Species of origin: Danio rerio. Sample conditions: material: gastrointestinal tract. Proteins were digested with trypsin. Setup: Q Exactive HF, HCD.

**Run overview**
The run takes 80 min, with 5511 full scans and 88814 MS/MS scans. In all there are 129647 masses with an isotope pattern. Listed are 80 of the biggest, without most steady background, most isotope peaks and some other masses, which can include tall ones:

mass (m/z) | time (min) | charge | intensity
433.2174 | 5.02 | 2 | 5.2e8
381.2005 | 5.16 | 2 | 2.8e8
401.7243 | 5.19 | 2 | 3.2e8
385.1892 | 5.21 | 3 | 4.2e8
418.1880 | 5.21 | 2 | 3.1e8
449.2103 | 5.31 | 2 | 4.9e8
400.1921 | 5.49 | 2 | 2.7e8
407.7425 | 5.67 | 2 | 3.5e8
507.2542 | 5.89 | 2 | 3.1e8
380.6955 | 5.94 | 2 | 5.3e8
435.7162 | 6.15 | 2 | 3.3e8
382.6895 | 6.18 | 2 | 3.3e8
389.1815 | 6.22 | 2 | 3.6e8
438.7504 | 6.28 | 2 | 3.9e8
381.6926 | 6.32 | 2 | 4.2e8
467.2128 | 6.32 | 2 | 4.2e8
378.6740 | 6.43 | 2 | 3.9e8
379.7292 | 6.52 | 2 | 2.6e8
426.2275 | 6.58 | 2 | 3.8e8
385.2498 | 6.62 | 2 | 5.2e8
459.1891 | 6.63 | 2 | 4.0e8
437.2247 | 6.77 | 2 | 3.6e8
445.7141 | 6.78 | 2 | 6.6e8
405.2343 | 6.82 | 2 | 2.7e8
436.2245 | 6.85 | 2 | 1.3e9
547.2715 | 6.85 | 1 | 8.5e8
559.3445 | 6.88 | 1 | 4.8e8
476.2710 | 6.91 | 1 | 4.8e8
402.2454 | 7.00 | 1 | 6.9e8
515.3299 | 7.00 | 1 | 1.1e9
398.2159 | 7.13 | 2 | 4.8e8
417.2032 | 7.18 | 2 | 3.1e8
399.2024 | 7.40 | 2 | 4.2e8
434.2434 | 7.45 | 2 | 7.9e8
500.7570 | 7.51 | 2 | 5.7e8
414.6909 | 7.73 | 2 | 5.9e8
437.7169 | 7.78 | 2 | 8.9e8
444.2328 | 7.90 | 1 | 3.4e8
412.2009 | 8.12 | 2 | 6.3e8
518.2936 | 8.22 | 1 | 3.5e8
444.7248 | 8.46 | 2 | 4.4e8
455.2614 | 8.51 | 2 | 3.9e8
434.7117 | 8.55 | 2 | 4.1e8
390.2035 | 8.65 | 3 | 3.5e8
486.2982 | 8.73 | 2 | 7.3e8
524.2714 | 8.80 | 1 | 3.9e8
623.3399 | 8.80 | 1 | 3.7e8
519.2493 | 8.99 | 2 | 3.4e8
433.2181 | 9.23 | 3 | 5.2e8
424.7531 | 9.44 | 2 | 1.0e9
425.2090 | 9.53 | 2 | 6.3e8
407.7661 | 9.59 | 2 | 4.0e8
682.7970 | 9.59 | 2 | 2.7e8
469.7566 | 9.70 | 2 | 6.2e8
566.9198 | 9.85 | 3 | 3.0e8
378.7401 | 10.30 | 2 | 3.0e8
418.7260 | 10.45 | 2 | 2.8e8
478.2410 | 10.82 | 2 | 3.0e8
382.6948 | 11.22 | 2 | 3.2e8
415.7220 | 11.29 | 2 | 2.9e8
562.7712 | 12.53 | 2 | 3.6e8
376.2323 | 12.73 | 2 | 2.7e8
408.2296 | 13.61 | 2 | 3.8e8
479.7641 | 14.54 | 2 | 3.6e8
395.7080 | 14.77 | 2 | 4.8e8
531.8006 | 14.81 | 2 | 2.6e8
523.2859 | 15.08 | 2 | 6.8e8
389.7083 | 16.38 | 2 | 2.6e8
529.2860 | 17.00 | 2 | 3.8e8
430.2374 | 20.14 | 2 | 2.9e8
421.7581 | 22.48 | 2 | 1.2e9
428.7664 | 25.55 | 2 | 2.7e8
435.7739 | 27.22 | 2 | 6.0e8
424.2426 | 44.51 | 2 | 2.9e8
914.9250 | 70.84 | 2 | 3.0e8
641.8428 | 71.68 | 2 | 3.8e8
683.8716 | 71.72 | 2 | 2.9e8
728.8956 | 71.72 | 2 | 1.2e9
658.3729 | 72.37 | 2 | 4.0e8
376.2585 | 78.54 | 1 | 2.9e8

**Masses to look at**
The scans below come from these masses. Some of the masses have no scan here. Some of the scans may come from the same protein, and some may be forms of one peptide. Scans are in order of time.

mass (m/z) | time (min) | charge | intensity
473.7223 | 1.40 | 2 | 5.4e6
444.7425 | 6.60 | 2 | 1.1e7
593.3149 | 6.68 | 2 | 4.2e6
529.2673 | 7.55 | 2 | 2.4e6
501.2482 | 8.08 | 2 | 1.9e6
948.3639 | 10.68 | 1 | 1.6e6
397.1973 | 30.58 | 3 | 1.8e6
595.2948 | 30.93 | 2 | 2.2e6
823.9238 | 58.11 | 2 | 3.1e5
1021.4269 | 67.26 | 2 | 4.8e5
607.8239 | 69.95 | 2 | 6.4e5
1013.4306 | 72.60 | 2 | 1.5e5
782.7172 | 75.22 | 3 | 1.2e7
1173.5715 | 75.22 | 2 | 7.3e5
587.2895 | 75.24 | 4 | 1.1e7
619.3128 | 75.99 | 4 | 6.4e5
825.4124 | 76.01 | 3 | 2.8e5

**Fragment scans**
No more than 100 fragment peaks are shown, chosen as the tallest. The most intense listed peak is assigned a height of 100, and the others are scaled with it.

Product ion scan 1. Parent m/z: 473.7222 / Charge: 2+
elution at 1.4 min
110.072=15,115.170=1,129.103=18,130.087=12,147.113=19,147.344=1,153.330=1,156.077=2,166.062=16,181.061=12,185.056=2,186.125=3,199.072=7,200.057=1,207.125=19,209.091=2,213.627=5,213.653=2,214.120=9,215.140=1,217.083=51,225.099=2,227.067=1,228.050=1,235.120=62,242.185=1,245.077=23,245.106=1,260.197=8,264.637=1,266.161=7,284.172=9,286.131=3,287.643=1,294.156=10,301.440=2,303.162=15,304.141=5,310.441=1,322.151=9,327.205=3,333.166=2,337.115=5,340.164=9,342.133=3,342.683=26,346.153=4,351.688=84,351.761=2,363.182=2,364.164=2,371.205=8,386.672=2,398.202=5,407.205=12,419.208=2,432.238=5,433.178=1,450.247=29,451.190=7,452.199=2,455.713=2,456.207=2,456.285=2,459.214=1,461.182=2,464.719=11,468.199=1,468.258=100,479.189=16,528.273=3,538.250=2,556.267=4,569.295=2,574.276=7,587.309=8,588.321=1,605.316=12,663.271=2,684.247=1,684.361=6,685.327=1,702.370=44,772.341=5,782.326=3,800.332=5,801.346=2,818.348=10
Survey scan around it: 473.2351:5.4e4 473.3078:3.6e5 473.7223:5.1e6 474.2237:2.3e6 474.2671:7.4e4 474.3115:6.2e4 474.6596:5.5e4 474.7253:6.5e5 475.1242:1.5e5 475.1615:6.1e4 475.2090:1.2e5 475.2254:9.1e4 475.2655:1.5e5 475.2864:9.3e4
Peak annotations:
110.072	imm. H
129.103	y1-H2O
130.087	y1-NH3
147.113	y1
207.125	internal PH-CO
217.083	a2
225.099	internal SH
227.067	b2-H2O
235.120	internal PH
245.077	b2
266.161	y2-H2O
284.172	y2
294.156	y5-H2O 2+
303.162	y5 2+
304.141	internal HPS-H2O
322.151	internal HPS
342.133	b3
342.683	y6-H2O 2+
346.153	internal EPH-H2O
351.688	y6 2+
364.164	internal EPH
371.205	y3
407.205	y7-H2O 2+
419.208	internal PHPS
450.247	y4-H2O
459.214	internal HPSH
461.182	b4-H2O
464.719	parent-H2O 2+
468.258	y4
479.189	b4
556.267	internal PHPSH
587.309	y5-H2O
605.316	y5
663.271	b6
684.361	y6-H2O
702.370	y6
772.341	a7
782.326	b7-H2O
800.332	b7
Hits:
* DEPHPSHK (confidence 99%)

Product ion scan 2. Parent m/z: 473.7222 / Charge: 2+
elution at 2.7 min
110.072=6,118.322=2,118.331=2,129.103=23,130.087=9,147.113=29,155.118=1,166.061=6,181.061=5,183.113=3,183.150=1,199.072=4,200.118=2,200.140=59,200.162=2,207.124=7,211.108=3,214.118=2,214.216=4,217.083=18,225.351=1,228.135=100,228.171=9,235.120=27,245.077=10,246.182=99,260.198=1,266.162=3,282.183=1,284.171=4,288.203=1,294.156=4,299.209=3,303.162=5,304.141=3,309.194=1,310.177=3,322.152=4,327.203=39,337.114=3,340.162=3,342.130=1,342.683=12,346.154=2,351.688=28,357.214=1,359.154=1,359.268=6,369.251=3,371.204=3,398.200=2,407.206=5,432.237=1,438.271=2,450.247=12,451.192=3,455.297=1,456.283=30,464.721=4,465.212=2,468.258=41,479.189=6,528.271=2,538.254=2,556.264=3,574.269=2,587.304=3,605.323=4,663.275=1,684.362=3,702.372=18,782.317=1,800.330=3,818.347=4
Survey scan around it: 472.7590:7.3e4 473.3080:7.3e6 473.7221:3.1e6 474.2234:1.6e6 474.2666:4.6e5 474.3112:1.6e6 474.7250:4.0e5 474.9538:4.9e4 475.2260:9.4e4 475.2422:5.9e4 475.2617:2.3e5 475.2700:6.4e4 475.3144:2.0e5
Same precursor as scan 1. The peaks in common include that scan's y1, y2, y3, y4, y5, y5 2+, y6 and y6 2+.
Peak annotations:
110.072	imm. H
129.103	y1-H2O
130.087	y1-NH3
147.113	y1
217.083	a2
245.077	b2
266.162	y2-H2O
284.171	y2
294.156	y5-H2O 2+
303.162	y5 2+
304.141	internal HPS-H2O
322.152	internal HPS
342.130	b3
342.683	y6-H2O 2+
351.688	y6 2+
371.204	y3
407.206	y7-H2O 2+
450.247	y4-H2O
451.192	a4
464.721	parent-H2O 2+
465.212	parent-NH3 2+
468.258	y4
479.189	b4
556.264	internal PHPSH
587.304	y5-H2O
605.323	y5
663.275	b6
684.362	y6-H2O
702.372	y6
782.317	b7-H2O
800.330	b7
Hits:
* DEPHPSHK (confidence 99%)

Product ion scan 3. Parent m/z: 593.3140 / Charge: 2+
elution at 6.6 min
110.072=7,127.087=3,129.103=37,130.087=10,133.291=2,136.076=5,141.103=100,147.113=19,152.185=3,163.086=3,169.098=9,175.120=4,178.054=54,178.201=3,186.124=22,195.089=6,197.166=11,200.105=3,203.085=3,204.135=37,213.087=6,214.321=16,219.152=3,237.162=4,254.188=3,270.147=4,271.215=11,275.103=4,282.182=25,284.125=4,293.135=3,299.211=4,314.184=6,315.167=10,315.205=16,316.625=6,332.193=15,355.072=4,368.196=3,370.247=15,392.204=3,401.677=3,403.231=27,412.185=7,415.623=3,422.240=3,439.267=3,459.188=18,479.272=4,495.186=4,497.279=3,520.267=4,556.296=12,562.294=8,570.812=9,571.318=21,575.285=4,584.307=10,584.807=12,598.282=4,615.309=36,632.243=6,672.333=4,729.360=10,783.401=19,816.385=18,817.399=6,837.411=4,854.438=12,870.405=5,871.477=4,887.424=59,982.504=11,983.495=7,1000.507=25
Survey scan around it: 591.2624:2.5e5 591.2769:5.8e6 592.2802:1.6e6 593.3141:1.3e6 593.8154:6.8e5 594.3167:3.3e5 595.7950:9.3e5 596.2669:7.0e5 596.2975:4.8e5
Peak annotations:
129.103	y1-H2O
130.087	y1-NH3
147.113	y1
186.124	y2-H2O
200.105	internal AQ
204.135	y2
213.087	internal PD
271.215	a2
282.182	b2-NH3
284.125	internal PDA
299.211	b2
314.184	y3-H2O
315.167	y3-NH3
332.193	y3
370.247	b3
392.204	b7 2+
403.231	y4
412.185	internal PDAQ
439.267	b4-H2O
520.267	b10 2+
571.318	b5
584.307	parent-H2O 2+
584.807	parent-NH3 2+
598.282	y6-NH3
615.309	y6
729.360	y7
783.401	b7
816.385	y8
837.411	b8-NH3
854.438	b8
870.405	y9-NH3
887.424	y9
982.504	b9
1000.507	y10
Hits:
* K[Carbamidomethyl]LASNPDAQGK (confidence 45%)
* [Carbamidomethyl]-KLASNPDAQGK (confidence 40%)

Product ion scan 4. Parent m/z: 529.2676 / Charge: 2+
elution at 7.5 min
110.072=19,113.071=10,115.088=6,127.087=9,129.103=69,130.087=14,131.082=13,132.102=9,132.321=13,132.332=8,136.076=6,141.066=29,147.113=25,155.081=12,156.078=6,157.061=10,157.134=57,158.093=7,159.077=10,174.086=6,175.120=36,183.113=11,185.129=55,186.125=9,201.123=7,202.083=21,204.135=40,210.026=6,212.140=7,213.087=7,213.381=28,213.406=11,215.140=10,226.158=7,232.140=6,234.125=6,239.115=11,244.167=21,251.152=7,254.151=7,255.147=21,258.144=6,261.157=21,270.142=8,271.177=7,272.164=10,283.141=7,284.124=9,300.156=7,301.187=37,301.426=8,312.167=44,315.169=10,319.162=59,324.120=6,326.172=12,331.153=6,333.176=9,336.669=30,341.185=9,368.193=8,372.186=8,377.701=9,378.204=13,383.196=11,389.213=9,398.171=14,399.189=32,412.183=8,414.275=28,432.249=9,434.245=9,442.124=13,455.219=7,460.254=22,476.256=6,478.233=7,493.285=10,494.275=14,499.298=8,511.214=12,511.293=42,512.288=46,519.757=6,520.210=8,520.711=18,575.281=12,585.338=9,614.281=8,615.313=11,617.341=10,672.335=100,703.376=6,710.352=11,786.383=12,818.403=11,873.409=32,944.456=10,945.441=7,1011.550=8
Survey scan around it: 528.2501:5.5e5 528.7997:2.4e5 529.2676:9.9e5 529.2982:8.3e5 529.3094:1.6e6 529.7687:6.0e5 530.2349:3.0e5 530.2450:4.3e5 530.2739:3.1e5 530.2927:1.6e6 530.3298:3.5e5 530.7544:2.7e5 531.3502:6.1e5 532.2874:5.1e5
Peak annotations: no assignments
Hits: not identified

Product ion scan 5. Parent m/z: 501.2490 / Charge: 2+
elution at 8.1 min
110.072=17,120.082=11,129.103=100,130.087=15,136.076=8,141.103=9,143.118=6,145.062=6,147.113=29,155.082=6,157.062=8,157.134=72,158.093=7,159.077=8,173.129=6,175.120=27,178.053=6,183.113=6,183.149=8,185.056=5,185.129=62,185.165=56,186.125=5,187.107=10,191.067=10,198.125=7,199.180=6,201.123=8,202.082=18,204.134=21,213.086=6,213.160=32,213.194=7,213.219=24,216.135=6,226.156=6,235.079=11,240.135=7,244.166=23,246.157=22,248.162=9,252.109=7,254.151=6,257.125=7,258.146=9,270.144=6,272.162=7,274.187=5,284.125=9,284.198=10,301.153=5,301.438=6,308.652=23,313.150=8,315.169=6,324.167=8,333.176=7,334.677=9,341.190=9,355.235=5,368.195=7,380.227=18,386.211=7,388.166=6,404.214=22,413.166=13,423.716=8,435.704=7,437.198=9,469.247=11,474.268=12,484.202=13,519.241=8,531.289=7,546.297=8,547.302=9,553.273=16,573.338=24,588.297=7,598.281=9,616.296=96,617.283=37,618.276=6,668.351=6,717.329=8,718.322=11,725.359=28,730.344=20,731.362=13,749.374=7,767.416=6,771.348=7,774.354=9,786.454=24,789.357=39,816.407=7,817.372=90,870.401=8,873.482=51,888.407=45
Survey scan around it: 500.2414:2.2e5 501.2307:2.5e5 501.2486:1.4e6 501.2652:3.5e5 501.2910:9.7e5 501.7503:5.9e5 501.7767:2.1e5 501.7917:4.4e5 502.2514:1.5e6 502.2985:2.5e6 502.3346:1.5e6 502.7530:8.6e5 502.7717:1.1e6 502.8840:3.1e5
Peak annotations:
129.103	y1-H2O
130.087	y1-NH3
147.113	y1
157.134	a2
185.129	b2
186.125	y2-H2O
187.107	y2-NH3
204.134	y2
244.166	a3
254.151	b3-H2O
272.162	b3
284.125	internal PDA
308.652	y6 2+
315.169	y3-H2O
333.176	y3
368.195	b4-H2O
404.214	y4
413.166	internal PDAQ[Deamidated]
435.704	y9-H2O 2+
519.241	y5
598.281	b6
616.296	y6
730.344	y7
817.372	y8
870.401	y9-H2O
888.407	y9
Hits:
* LASNPDAQ[Deamidated]GK (confidence 99%)

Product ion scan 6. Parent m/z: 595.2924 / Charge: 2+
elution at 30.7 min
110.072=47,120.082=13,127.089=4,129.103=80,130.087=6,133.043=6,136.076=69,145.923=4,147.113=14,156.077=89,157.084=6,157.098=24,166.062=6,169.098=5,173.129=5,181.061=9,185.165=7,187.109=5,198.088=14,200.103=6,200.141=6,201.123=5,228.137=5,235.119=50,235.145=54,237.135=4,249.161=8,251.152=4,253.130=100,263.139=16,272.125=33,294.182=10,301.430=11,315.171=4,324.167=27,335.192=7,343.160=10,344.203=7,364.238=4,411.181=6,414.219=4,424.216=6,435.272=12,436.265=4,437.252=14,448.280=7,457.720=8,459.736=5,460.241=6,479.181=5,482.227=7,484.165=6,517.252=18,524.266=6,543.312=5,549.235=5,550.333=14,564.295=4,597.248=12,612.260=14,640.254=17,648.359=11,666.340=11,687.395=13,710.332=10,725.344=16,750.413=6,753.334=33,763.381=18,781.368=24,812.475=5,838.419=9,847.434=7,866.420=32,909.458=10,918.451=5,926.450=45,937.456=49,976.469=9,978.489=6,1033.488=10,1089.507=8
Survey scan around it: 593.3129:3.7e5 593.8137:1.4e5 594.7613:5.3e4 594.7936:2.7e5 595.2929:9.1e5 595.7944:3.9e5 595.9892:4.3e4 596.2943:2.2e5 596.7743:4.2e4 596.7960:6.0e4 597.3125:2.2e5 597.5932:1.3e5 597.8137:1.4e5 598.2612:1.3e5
Peak annotations:
110.072	imm. H
129.103	a2
133.043	imm. C(cam)
156.077	y1
157.098	b2
169.098	internal AP
235.119	y2-H2O
251.152	internal HL
253.130	y2
272.125	b3
324.167	y3
343.160	b4
344.203	y6 2+
411.181	internal C[Carbamidomethyl]HL
424.216	y7 2+
435.272	internal HLLA
437.252	y4
459.736	y8 2+
484.165	internal DAC[Carbamidomethyl]H
517.252	y9 2+
524.266	internal C[Carbamidomethyl]HLL
550.333	y5
612.260	a6
640.254	b6
687.395	y6
725.344	a7
753.334	b7
847.434	y7
866.420	b8
909.458	a9
918.451	y8
937.456	b9
1033.488	y9
Hits:
* GVDAC[Carbamidomethyl]HLLAPH (confidence 99%)

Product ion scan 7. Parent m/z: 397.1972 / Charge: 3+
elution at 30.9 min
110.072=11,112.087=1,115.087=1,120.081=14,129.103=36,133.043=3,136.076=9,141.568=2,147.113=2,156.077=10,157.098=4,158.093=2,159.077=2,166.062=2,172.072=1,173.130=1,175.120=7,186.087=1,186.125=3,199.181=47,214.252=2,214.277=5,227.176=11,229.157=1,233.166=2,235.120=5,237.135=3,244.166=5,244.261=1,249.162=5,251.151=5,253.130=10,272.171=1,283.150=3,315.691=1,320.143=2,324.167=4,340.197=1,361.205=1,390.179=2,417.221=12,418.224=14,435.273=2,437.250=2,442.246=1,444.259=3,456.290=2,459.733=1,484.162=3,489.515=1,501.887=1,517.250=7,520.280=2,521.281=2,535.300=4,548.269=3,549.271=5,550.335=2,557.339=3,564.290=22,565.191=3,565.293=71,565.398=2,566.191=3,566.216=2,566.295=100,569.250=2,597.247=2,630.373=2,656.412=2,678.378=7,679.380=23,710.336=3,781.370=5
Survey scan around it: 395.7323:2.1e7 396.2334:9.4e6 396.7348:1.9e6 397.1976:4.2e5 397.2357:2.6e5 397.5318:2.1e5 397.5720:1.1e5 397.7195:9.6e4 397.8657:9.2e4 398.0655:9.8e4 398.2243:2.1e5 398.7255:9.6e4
The same neutral mass as scan 6, in a different charge state and at about the same time. Shared peaks include that scan's b2, y1, y2, y3, y4, y5, y8 2+ and y9 2+.
Peak annotations:
110.072	imm. H
129.103	a2
133.043	imm. C(cam)
156.077	y1
157.098	b2
235.120	y2-H2O
253.130	y2
324.167	y3
437.250	y4
459.733	y8 2+
517.250	y9 2+
550.335	y5
Hits:
* GVDAC[Carbamidomethyl]HLLAPH (confidence 90%)

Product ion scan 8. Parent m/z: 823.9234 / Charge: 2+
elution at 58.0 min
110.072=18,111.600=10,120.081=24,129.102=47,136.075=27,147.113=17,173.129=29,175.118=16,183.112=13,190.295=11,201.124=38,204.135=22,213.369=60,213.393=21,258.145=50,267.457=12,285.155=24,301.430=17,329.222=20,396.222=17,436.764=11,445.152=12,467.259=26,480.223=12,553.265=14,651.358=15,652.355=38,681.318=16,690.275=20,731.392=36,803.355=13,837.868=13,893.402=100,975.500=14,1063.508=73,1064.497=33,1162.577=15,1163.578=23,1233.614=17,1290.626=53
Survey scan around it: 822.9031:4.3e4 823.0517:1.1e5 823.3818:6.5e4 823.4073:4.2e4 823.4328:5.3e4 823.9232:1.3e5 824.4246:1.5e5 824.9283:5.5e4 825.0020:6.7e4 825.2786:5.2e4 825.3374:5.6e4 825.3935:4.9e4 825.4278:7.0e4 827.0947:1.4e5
Peak annotations:
129.102	y1-H2O
136.075	imm. Y
147.113	y1
173.129	a2
183.112	b2-H2O
201.124	b2
204.135	y2
258.145	b3
285.155	internal GVGA
396.222	b5-H2O
467.259	b6-H2O
553.265	y5
681.318	y6
690.275	internal PDQYAD
893.402	y8
1063.508	y10
1162.577	y11
1233.614	y12
1290.626	y13
Hits:
* SLGVGAVGLPDQYADGK (confidence 99%)

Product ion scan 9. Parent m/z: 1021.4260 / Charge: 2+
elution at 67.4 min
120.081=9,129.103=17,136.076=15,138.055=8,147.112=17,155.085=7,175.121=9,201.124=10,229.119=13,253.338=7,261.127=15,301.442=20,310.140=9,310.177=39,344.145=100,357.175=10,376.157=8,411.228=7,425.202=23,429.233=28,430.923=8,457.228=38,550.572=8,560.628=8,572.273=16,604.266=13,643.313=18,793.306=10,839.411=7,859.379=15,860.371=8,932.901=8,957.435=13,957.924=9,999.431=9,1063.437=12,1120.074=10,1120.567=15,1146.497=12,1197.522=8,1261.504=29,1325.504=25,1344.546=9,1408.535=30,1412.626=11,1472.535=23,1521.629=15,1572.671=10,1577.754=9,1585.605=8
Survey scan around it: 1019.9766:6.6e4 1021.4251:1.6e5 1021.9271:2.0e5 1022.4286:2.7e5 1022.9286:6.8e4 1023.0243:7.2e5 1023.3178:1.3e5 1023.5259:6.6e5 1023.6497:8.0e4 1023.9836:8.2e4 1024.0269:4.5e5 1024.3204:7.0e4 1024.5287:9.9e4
Peak annotations:
120.081	imm. F
129.103	y1-H2O
136.076	imm. Y
147.112	y1
201.124	a2
229.119	b2
261.127	internal LM[Oxidation]
310.177	y2
344.145	b3
425.202	y3
429.233	a4
457.228	b4
572.273	y4
643.313	y5
793.306	y13 2+
859.379	y7
1325.504	y11
1408.535	y12-CH4SO
1472.535	y12
1521.629	y13-CH4SO
1585.605	y13
Hits:
* LDDILM[Oxidation]DM[Dioxidation]GMTDAFDYK (confidence 35%)
* LDDILMDM[Dioxidation]GM[Oxidation]TDAFDYK (confidence 30%)
* LDDILM[Oxidation]DMGM[Dioxidation]TDAFDYK (confidence 20%)

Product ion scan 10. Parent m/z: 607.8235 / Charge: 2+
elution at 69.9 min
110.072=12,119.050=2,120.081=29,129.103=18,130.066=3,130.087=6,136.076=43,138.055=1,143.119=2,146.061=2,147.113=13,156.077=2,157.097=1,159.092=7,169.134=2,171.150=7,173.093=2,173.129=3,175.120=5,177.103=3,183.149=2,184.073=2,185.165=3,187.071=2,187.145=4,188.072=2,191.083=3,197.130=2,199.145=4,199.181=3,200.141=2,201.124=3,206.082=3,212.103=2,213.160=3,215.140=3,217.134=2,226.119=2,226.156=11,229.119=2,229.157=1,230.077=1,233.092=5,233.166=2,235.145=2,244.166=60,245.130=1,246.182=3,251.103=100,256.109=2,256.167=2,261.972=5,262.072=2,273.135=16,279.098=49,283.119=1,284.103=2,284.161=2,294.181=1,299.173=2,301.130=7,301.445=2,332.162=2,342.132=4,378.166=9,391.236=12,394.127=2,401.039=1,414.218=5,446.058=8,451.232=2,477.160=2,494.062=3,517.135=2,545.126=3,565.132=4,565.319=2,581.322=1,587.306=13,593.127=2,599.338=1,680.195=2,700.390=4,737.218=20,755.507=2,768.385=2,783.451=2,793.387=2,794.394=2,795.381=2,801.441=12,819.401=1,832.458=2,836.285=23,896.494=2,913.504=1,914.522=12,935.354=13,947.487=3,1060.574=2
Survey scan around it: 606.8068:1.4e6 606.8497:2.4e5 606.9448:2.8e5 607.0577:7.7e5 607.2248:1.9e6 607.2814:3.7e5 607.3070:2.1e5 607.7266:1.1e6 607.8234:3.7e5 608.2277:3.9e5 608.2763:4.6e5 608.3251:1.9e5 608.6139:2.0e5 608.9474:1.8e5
Peak annotations:
129.103	y1-H2O
130.087	y1-NH3
147.113	y1
159.092	imm. W
229.157	y2-NH3
246.182	y2
273.135	a2
283.119	b2-H2O
284.103	b2-NH3
301.130	b2
414.218	b3
587.306	y5
700.390	y6
801.441	y7
914.522	y8
Hits:
* NWLTLPEDVK (confidence 85%)

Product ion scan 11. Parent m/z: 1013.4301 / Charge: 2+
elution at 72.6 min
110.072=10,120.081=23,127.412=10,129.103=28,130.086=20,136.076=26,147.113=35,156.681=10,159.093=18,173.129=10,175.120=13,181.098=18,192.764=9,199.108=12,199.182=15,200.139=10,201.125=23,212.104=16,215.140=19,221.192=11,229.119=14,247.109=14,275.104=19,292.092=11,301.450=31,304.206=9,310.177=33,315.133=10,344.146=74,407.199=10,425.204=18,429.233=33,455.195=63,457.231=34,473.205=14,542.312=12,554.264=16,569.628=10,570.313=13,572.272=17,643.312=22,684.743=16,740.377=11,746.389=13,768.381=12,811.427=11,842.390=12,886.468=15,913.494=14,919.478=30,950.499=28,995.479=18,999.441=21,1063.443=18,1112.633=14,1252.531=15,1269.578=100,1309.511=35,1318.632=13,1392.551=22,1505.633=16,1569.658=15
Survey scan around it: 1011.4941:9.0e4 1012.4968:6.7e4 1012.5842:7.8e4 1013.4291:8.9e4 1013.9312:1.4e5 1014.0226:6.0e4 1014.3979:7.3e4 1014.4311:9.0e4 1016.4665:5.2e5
Peak annotations:
120.081	imm. F
129.103	y1-H2O
130.086	y1-NH3
136.076	imm. Y
147.113	y1
201.125	a2
229.119	b2
310.177	y2
344.146	b3
425.204	y3
429.233	a4
457.231	b4
554.264	y4-H2O
570.313	b5
572.272	y4
643.312	y5
768.381	b7-CH4SO
999.441	y9-CH4SO
1063.443	y9
1309.511	y11
1392.551	y12-CH4SO
1505.633	y13-CH4SO
Hits:
* LDDILM[Oxidation]DMGM[Oxidation]TDAFDYK (confidence 90%)

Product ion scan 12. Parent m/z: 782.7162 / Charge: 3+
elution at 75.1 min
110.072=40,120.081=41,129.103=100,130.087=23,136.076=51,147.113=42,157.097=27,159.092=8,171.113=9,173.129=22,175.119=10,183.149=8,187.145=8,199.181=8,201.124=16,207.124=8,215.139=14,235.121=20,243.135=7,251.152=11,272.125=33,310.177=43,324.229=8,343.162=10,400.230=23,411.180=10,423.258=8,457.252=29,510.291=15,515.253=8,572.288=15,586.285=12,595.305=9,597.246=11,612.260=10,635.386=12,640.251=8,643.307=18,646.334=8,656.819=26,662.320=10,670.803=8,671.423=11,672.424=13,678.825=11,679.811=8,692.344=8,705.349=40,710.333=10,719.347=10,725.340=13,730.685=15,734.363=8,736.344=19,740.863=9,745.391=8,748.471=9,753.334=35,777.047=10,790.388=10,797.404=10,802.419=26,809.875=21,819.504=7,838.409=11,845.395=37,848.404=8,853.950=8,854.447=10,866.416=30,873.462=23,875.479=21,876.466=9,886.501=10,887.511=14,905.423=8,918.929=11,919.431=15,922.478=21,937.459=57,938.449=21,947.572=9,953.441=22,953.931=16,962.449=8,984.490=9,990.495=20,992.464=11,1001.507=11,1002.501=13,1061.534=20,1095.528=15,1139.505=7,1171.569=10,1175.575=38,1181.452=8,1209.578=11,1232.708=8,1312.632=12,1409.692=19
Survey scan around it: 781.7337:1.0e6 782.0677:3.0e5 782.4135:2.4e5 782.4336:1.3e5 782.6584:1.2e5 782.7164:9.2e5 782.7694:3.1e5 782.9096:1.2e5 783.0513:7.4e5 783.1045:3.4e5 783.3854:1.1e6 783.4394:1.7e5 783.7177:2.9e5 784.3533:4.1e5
Relative to scan 6, this peptide measures about 1156.56 Da heavier. Recurring here: scan 6's b2, b3, b4, b6, b7, b8 and b9. Shifted by that mass, divided by the ion's charge: that scan's y1 to 1312.632 (y11 here), y2 to 1409.692 (y12 here), y6 2+ to 922.478 (y16 2+ here), y7 2+ to 1002.501 (y17 2+ here), y9 2+ to 1095.528 (y19 2+ here).
Peak annotations:
110.072	imm. H
120.081	imm. F
129.103	a2
130.087	y1-NH3
136.076	imm. Y
147.113	y1
157.097	b2
173.129	internal SL-CO
201.124	internal SL
207.124	internal PH-CO
235.121	internal PH
251.152	internal HL
272.125	b3
310.177	y2
343.162	b4
411.180	internal C[Carbamidomethyl]HL
423.258	y3
510.291	y4
586.285	b11 2+
612.260	a6
640.251	b6
643.307	b12 2+
656.819	y11 2+
678.825	b13 2+
692.344	y18 3+
705.349	y12 2+
725.340	a7
730.685	y19 3+
736.344	b14 2+
740.863	y13 2+
753.334	b7
777.047	parent-NH3 3+
797.404	y14 2+
809.875	b15 2+
845.395	b16 2+
848.404	b8-H2O
853.950	y15 2+
854.447	y15 2+ isotope
866.416	b8
875.479	y7
918.929	b17 2+
919.431	b17 2+ isotope
922.478	y16 2+
937.459	b9
953.441	b18-H2O 2+
953.931	b18-NH3 2+
962.449	b18 2+
990.495	y8
1002.501	y17 2+
1061.534	y9
1095.528	y19 2+
1171.569	b11
1175.575	y10
1312.632	y11
1409.692	y12
Hits:
* GVDAC[Carbamidomethyl]HLLAPHNADFAFSLYK (confidence 99%)

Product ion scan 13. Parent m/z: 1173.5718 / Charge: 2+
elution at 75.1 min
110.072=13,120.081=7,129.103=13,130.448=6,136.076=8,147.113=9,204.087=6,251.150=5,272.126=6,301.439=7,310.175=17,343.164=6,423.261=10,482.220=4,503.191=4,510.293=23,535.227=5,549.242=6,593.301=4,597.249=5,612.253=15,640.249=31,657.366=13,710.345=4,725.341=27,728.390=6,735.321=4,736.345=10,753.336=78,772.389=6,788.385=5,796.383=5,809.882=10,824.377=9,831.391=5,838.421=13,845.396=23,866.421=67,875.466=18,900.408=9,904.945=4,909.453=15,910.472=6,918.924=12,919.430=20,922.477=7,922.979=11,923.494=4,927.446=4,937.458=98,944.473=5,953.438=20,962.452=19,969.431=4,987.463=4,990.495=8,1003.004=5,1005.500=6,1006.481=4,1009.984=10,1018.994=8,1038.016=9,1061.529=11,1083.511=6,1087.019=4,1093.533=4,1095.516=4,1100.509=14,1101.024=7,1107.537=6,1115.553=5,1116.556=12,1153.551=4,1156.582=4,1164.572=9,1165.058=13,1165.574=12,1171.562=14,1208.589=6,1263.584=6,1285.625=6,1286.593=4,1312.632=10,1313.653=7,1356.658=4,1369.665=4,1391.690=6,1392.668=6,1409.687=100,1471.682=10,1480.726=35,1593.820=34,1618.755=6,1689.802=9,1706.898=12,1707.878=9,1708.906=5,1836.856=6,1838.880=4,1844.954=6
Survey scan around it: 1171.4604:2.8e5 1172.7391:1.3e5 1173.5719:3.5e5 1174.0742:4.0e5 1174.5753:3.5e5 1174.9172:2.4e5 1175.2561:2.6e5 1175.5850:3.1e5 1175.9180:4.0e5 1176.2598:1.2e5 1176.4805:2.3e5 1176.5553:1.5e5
The same neutral mass as scan 12, in a different charge state and at about the same time. The peaks in common include that scan's y4, y7, y8, y9, y11, y12, y16 2+ and y19 2+.
Peak annotations:
110.072	imm. H
120.081	imm. F
129.103	a2
136.076	imm. Y
147.113	y1
251.150	internal HL
272.126	b3
310.175	y2
343.164	b4
423.261	y3
482.220	internal AC[Carbamidomethyl]HL
503.191	b5
510.293	y4
535.227	internal PHNAD
612.253	a6
640.249	b6
657.366	y5
725.341	a7
728.390	y6
735.321	b7-H2O
736.345	b14 2+
753.336	b7
809.882	b15 2+
838.421	a8
845.396	b16 2+
866.421	b8
875.466	y7
918.924	b17 2+
919.430	b9-H2O
922.477	y16 2+
922.979	y16 2+ isotope
937.458	b9
953.438	b18-H2O 2+
962.452	b18 2+
990.495	y8
1009.984	b19-H2O 2+
1018.994	b19 2+
1038.016	y18 2+
1061.529	y9
1087.019	y19-NH3 2+
1095.516	y19 2+
1100.509	b20 2+
1153.551	b11-H2O
1164.572	parent-H2O 2+
1165.058	parent-NH3 2+
1171.562	b11
1285.625	b12
1312.632	y11
1356.658	b13
1391.690	y12-H2O
1392.668	y12-NH3
1409.687	y12
1471.682	b14
1480.726	y13
1593.820	y14
1618.755	b15
1689.802	b16
1706.898	y15
1836.856	b17
Hits:
* GVDAC[Carbamidomethyl]HLLAPHNADFAFSLYK (confidence 99%)

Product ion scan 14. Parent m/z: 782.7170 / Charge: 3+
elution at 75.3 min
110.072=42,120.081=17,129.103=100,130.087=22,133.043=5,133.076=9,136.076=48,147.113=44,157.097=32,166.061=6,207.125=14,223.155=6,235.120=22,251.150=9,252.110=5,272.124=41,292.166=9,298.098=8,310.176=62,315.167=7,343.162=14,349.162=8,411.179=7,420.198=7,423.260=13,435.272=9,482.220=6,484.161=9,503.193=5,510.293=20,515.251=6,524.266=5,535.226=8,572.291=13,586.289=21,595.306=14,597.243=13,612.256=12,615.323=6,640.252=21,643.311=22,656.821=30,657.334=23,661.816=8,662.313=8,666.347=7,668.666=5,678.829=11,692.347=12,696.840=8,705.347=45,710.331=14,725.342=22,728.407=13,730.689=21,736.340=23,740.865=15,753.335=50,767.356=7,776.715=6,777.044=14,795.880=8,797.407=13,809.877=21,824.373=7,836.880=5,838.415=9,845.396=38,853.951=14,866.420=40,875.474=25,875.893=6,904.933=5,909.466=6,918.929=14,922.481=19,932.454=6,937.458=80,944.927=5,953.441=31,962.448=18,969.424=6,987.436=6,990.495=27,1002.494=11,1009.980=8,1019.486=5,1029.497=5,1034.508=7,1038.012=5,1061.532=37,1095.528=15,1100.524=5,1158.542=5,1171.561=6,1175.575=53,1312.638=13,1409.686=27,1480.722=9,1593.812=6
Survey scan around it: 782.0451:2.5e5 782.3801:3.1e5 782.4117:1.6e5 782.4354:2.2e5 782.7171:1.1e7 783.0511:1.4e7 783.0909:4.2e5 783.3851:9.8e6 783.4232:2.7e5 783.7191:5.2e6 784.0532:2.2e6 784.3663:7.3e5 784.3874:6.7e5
Same neutral mass as scan 13, at another charge and at about the same time. Shared peaks include that scan's y9, y11, y12, y13, y14, y16 2+, y18 2+ and y19 2+.
Peak annotations:
110.072	imm. H
120.081	imm. F
129.103	a2
130.087	y1-NH3
133.043	imm. C(cam)
136.076	imm. Y
147.113	y1
157.097	b2
207.125	internal PH-CO
223.155	internal HL-CO
235.120	internal PH
251.150	internal HL
252.110	internal HN
272.124	b3
292.166	y2-H2O
298.098	internal C[Carbamidomethyl]H
310.176	y2
315.167	a4
343.162	b4
349.162	internal PHN
411.179	internal C[Carbamidomethyl]HL
420.198	internal APHN
423.260	y3
435.272	internal HLLA
482.220	internal AC[Carbamidomethyl]HL
484.161	internal DAC[Carbamidomethyl]H
503.193	b5
510.293	y4
524.266	internal C[Carbamidomethyl]HLL
535.226	internal PHNAD
586.289	b11 2+
612.256	a6
640.252	b6
643.311	b12 2+
656.821	y11 2+
678.829	b13 2+
692.347	y18 3+
696.840	y12-NH3 2+
705.347	y12 2+
725.342	a7
730.689	y19 3+
736.340	b14 2+
740.865	y13 2+
753.335	b7
776.715	parent-H2O 3+
777.044	parent-NH3 3+
797.407	y14 2+
809.877	b15 2+
836.880	b16-NH3 2+
845.396	b16 2+
853.951	y15 2+
866.420	b8
875.474	y7
909.466	a9
918.929	b17 2+
922.481	y16 2+
937.458	b9
953.441	b18-H2O 2+
962.448	b18 2+
990.495	y8
1002.494	y17 2+
1009.980	b19-H2O 2+
1029.497	y18-NH3 2+
1034.508	b10
1038.012	y18 2+
1061.532	y9
1095.528	y19 2+
1100.524	b20 2+
1158.542	y10-NH3
1171.561	b11
1175.575	y10
1312.638	y11
1409.686	y12
1480.722	y13
1593.812	y14
Hits:
* GVDAC[Carbamidomethyl]HLLAPHNADFAFSLYK (confidence 99%)

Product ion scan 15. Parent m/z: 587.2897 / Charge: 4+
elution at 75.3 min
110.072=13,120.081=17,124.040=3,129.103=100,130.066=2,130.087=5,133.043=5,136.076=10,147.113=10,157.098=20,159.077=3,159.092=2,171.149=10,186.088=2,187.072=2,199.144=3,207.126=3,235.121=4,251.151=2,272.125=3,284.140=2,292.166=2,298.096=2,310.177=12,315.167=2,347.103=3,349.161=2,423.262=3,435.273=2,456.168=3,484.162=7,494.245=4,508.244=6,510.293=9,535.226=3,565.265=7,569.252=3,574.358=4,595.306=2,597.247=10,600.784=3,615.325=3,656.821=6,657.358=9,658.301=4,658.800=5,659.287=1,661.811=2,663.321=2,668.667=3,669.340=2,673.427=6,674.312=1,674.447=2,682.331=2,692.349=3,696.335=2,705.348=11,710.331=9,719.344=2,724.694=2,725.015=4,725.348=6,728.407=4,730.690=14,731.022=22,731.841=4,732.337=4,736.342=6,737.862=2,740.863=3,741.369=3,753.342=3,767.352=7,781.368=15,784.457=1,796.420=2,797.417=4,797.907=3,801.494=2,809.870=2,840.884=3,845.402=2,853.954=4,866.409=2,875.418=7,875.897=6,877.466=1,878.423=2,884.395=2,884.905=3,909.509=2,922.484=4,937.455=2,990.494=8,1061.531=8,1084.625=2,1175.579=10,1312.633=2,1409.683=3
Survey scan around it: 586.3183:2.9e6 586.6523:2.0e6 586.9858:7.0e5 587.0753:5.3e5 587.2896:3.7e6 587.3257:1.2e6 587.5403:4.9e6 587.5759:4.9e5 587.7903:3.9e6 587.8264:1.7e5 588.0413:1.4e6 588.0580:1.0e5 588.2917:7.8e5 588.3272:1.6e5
The same neutral mass as scan 14, at another charge and at about the same time. Shared peaks include scan 14's y12, y12 2+, y13 2+, y14 2+, y15 2+, y16 2+, y18 3+ and y19 3+.
Peak annotations:
110.072	imm. H
120.081	imm. F
129.103	a2
130.087	y1-NH3
133.043	imm. C(cam)
136.076	imm. Y
147.113	y1
157.098	b2
159.077	internal DA-CO
186.088	internal NA
187.072	internal DA
207.126	internal PH-CO
235.121	internal PH
251.151	internal HL
272.125	b3
292.166	y2-H2O
298.096	internal C[Carbamidomethyl]H
310.177	y2
347.103	internal DAC[Carbamidomethyl]
349.161	internal PHN
423.262	y3
435.273	internal HLLA
484.162	internal DAC[Carbamidomethyl]H
494.245	y13 3+
510.293	y4
535.226	internal PHNAD
615.325	y16 3+
656.821	y11 2+
657.358	y5
668.667	y17 3+
692.349	y18 3+
696.335	y12-H2O 2+
705.348	y12 2+
728.407	y6
730.690	y19 3+
731.022	y19 3+ isotope
736.342	b14 2+
740.863	y13 2+
741.369	y13 2+ isotope
753.342	b7
797.417	y14 2+
809.870	b15 2+
845.402	b16 2+
853.954	y15 2+
866.409	b8
922.484	y16 2+
937.455	b9
990.494	y8
1061.531	y9
1175.579	y10
1312.633	y11
1409.683	y12
Hits:
* GVDAC[Carbamidomethyl]HLLAPHNADFAFSLYK (confidence 99%)

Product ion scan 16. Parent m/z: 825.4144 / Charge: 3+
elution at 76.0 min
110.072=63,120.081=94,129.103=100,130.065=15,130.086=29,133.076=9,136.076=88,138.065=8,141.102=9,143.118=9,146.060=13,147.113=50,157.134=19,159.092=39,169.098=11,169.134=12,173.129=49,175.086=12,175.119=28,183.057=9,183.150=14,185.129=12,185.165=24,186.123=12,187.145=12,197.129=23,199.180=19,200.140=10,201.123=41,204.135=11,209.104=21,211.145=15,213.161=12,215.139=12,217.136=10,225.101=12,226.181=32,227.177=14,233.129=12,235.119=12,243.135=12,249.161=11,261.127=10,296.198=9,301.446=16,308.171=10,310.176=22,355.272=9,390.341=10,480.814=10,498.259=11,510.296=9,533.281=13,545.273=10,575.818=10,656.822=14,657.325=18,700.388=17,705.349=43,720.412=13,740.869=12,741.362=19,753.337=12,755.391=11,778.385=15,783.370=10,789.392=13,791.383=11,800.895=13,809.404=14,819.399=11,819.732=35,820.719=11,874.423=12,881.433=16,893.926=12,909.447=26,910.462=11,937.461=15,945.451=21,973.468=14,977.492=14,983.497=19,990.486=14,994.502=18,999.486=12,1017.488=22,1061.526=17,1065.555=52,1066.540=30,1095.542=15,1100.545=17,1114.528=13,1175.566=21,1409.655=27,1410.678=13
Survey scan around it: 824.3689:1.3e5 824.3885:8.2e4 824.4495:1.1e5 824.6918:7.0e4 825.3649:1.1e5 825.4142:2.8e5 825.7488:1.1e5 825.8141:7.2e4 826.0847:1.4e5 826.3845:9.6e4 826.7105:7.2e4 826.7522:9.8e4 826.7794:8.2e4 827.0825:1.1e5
Against scan 15, the neutral mass is about 128.09 Da heavier. The peaks in common include scan 15's y2, y4, y8, y9, y10, y11 2+, y12 2+ and y13 2+. Shifted by that mass, divided by the ion's charge: scan 15's b7 to 881.433 (b8 here), b8 to 994.502 (b9 here), b9 to 1065.555 (b10 here), b16 2+ to 909.447 (b17 2+ here).
Peak annotations:
110.072	imm. H
120.081	imm. F
129.103	y1-H2O
130.086	y1-NH3
136.076	imm. Y
147.113	y1
169.098	b2-NH3
186.123	b2
310.176	y2
510.296	y4
533.281	b10 2+
656.822	y11 2+
657.325	y11 2+ isotope
705.349	y12 2+
740.869	y13 2+
791.383	b15-H2O 2+
819.399	parent-H2O 3+
819.732	parent-NH3 3+
881.433	b8
909.447	b17 2+
973.468	y8-NH3
977.492	b9-NH3
990.486	y8
994.502	b9
1017.488	b19-H2O 2+
1061.526	y9
1065.555	b10
1095.542	y19 2+
1175.566	y10
Hits:
* KGVDAC[Carbamidomethyl]HLLAPHNADFAFSLYK (confidence 99%)

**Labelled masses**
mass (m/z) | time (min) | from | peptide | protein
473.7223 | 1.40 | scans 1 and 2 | DEPHPSHK | serpina1
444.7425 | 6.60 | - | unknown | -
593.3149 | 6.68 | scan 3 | K[Carbamidomethyl]LASNPDAQGK (site uncertain) | a variant or close relative of serpina1
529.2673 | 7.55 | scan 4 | unknown | -
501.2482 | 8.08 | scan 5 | LASNPDAQ[Deamidated]GK | a variant or close relative of serpina1
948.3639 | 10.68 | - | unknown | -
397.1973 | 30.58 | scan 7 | GVDAC[Carbamidomethyl]HLLAPH | serpina1
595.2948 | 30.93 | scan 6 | GVDAC[Carbamidomethyl]HLLAPH | serpina1
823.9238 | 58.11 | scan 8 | SLGVGAVGLPDQYADGK | gnmt
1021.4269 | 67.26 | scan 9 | LDDILM[Oxidation]DM[Dioxidation]GMTDAFDYK (site uncertain) | a variant or close relative of serpina1
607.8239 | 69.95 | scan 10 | NWLTLPEDVK | gnmt
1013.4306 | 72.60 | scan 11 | LDDILM[Oxidation]DMGM[Oxidation]TDAFDYK | a variant or close relative of serpina1
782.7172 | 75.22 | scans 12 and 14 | GVDAC[Carbamidomethyl]HLLAPHNADFAFSLYK | serpina1
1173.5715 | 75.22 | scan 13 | GVDAC[Carbamidomethyl]HLLAPHNADFAFSLYK | serpina1
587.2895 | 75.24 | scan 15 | GVDAC[Carbamidomethyl]HLLAPHNADFAFSLYK | serpina1
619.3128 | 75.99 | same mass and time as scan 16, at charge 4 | KGVDAC[Carbamidomethyl]HLLAPHNADFAFSLYK | serpina1
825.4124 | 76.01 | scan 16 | KGVDAC[Carbamidomethyl]HLLAPHNADFAFSLYK | serpina1

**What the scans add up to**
- Scans 1, 2, 3, 5, 6, 7, 9, 11, 12, 13, 14, 15 and 16: 7 peptides of Alpha-1-antitrypsin precursor (serpina1, Q5SPJ4) or of its close relatives.
- Scans 8 and 10: 2 peptides of Glycine N-methyltransferase (gnmt, Q6P607). These scans cover residues 10-26 and 117-126 of its 294 residues.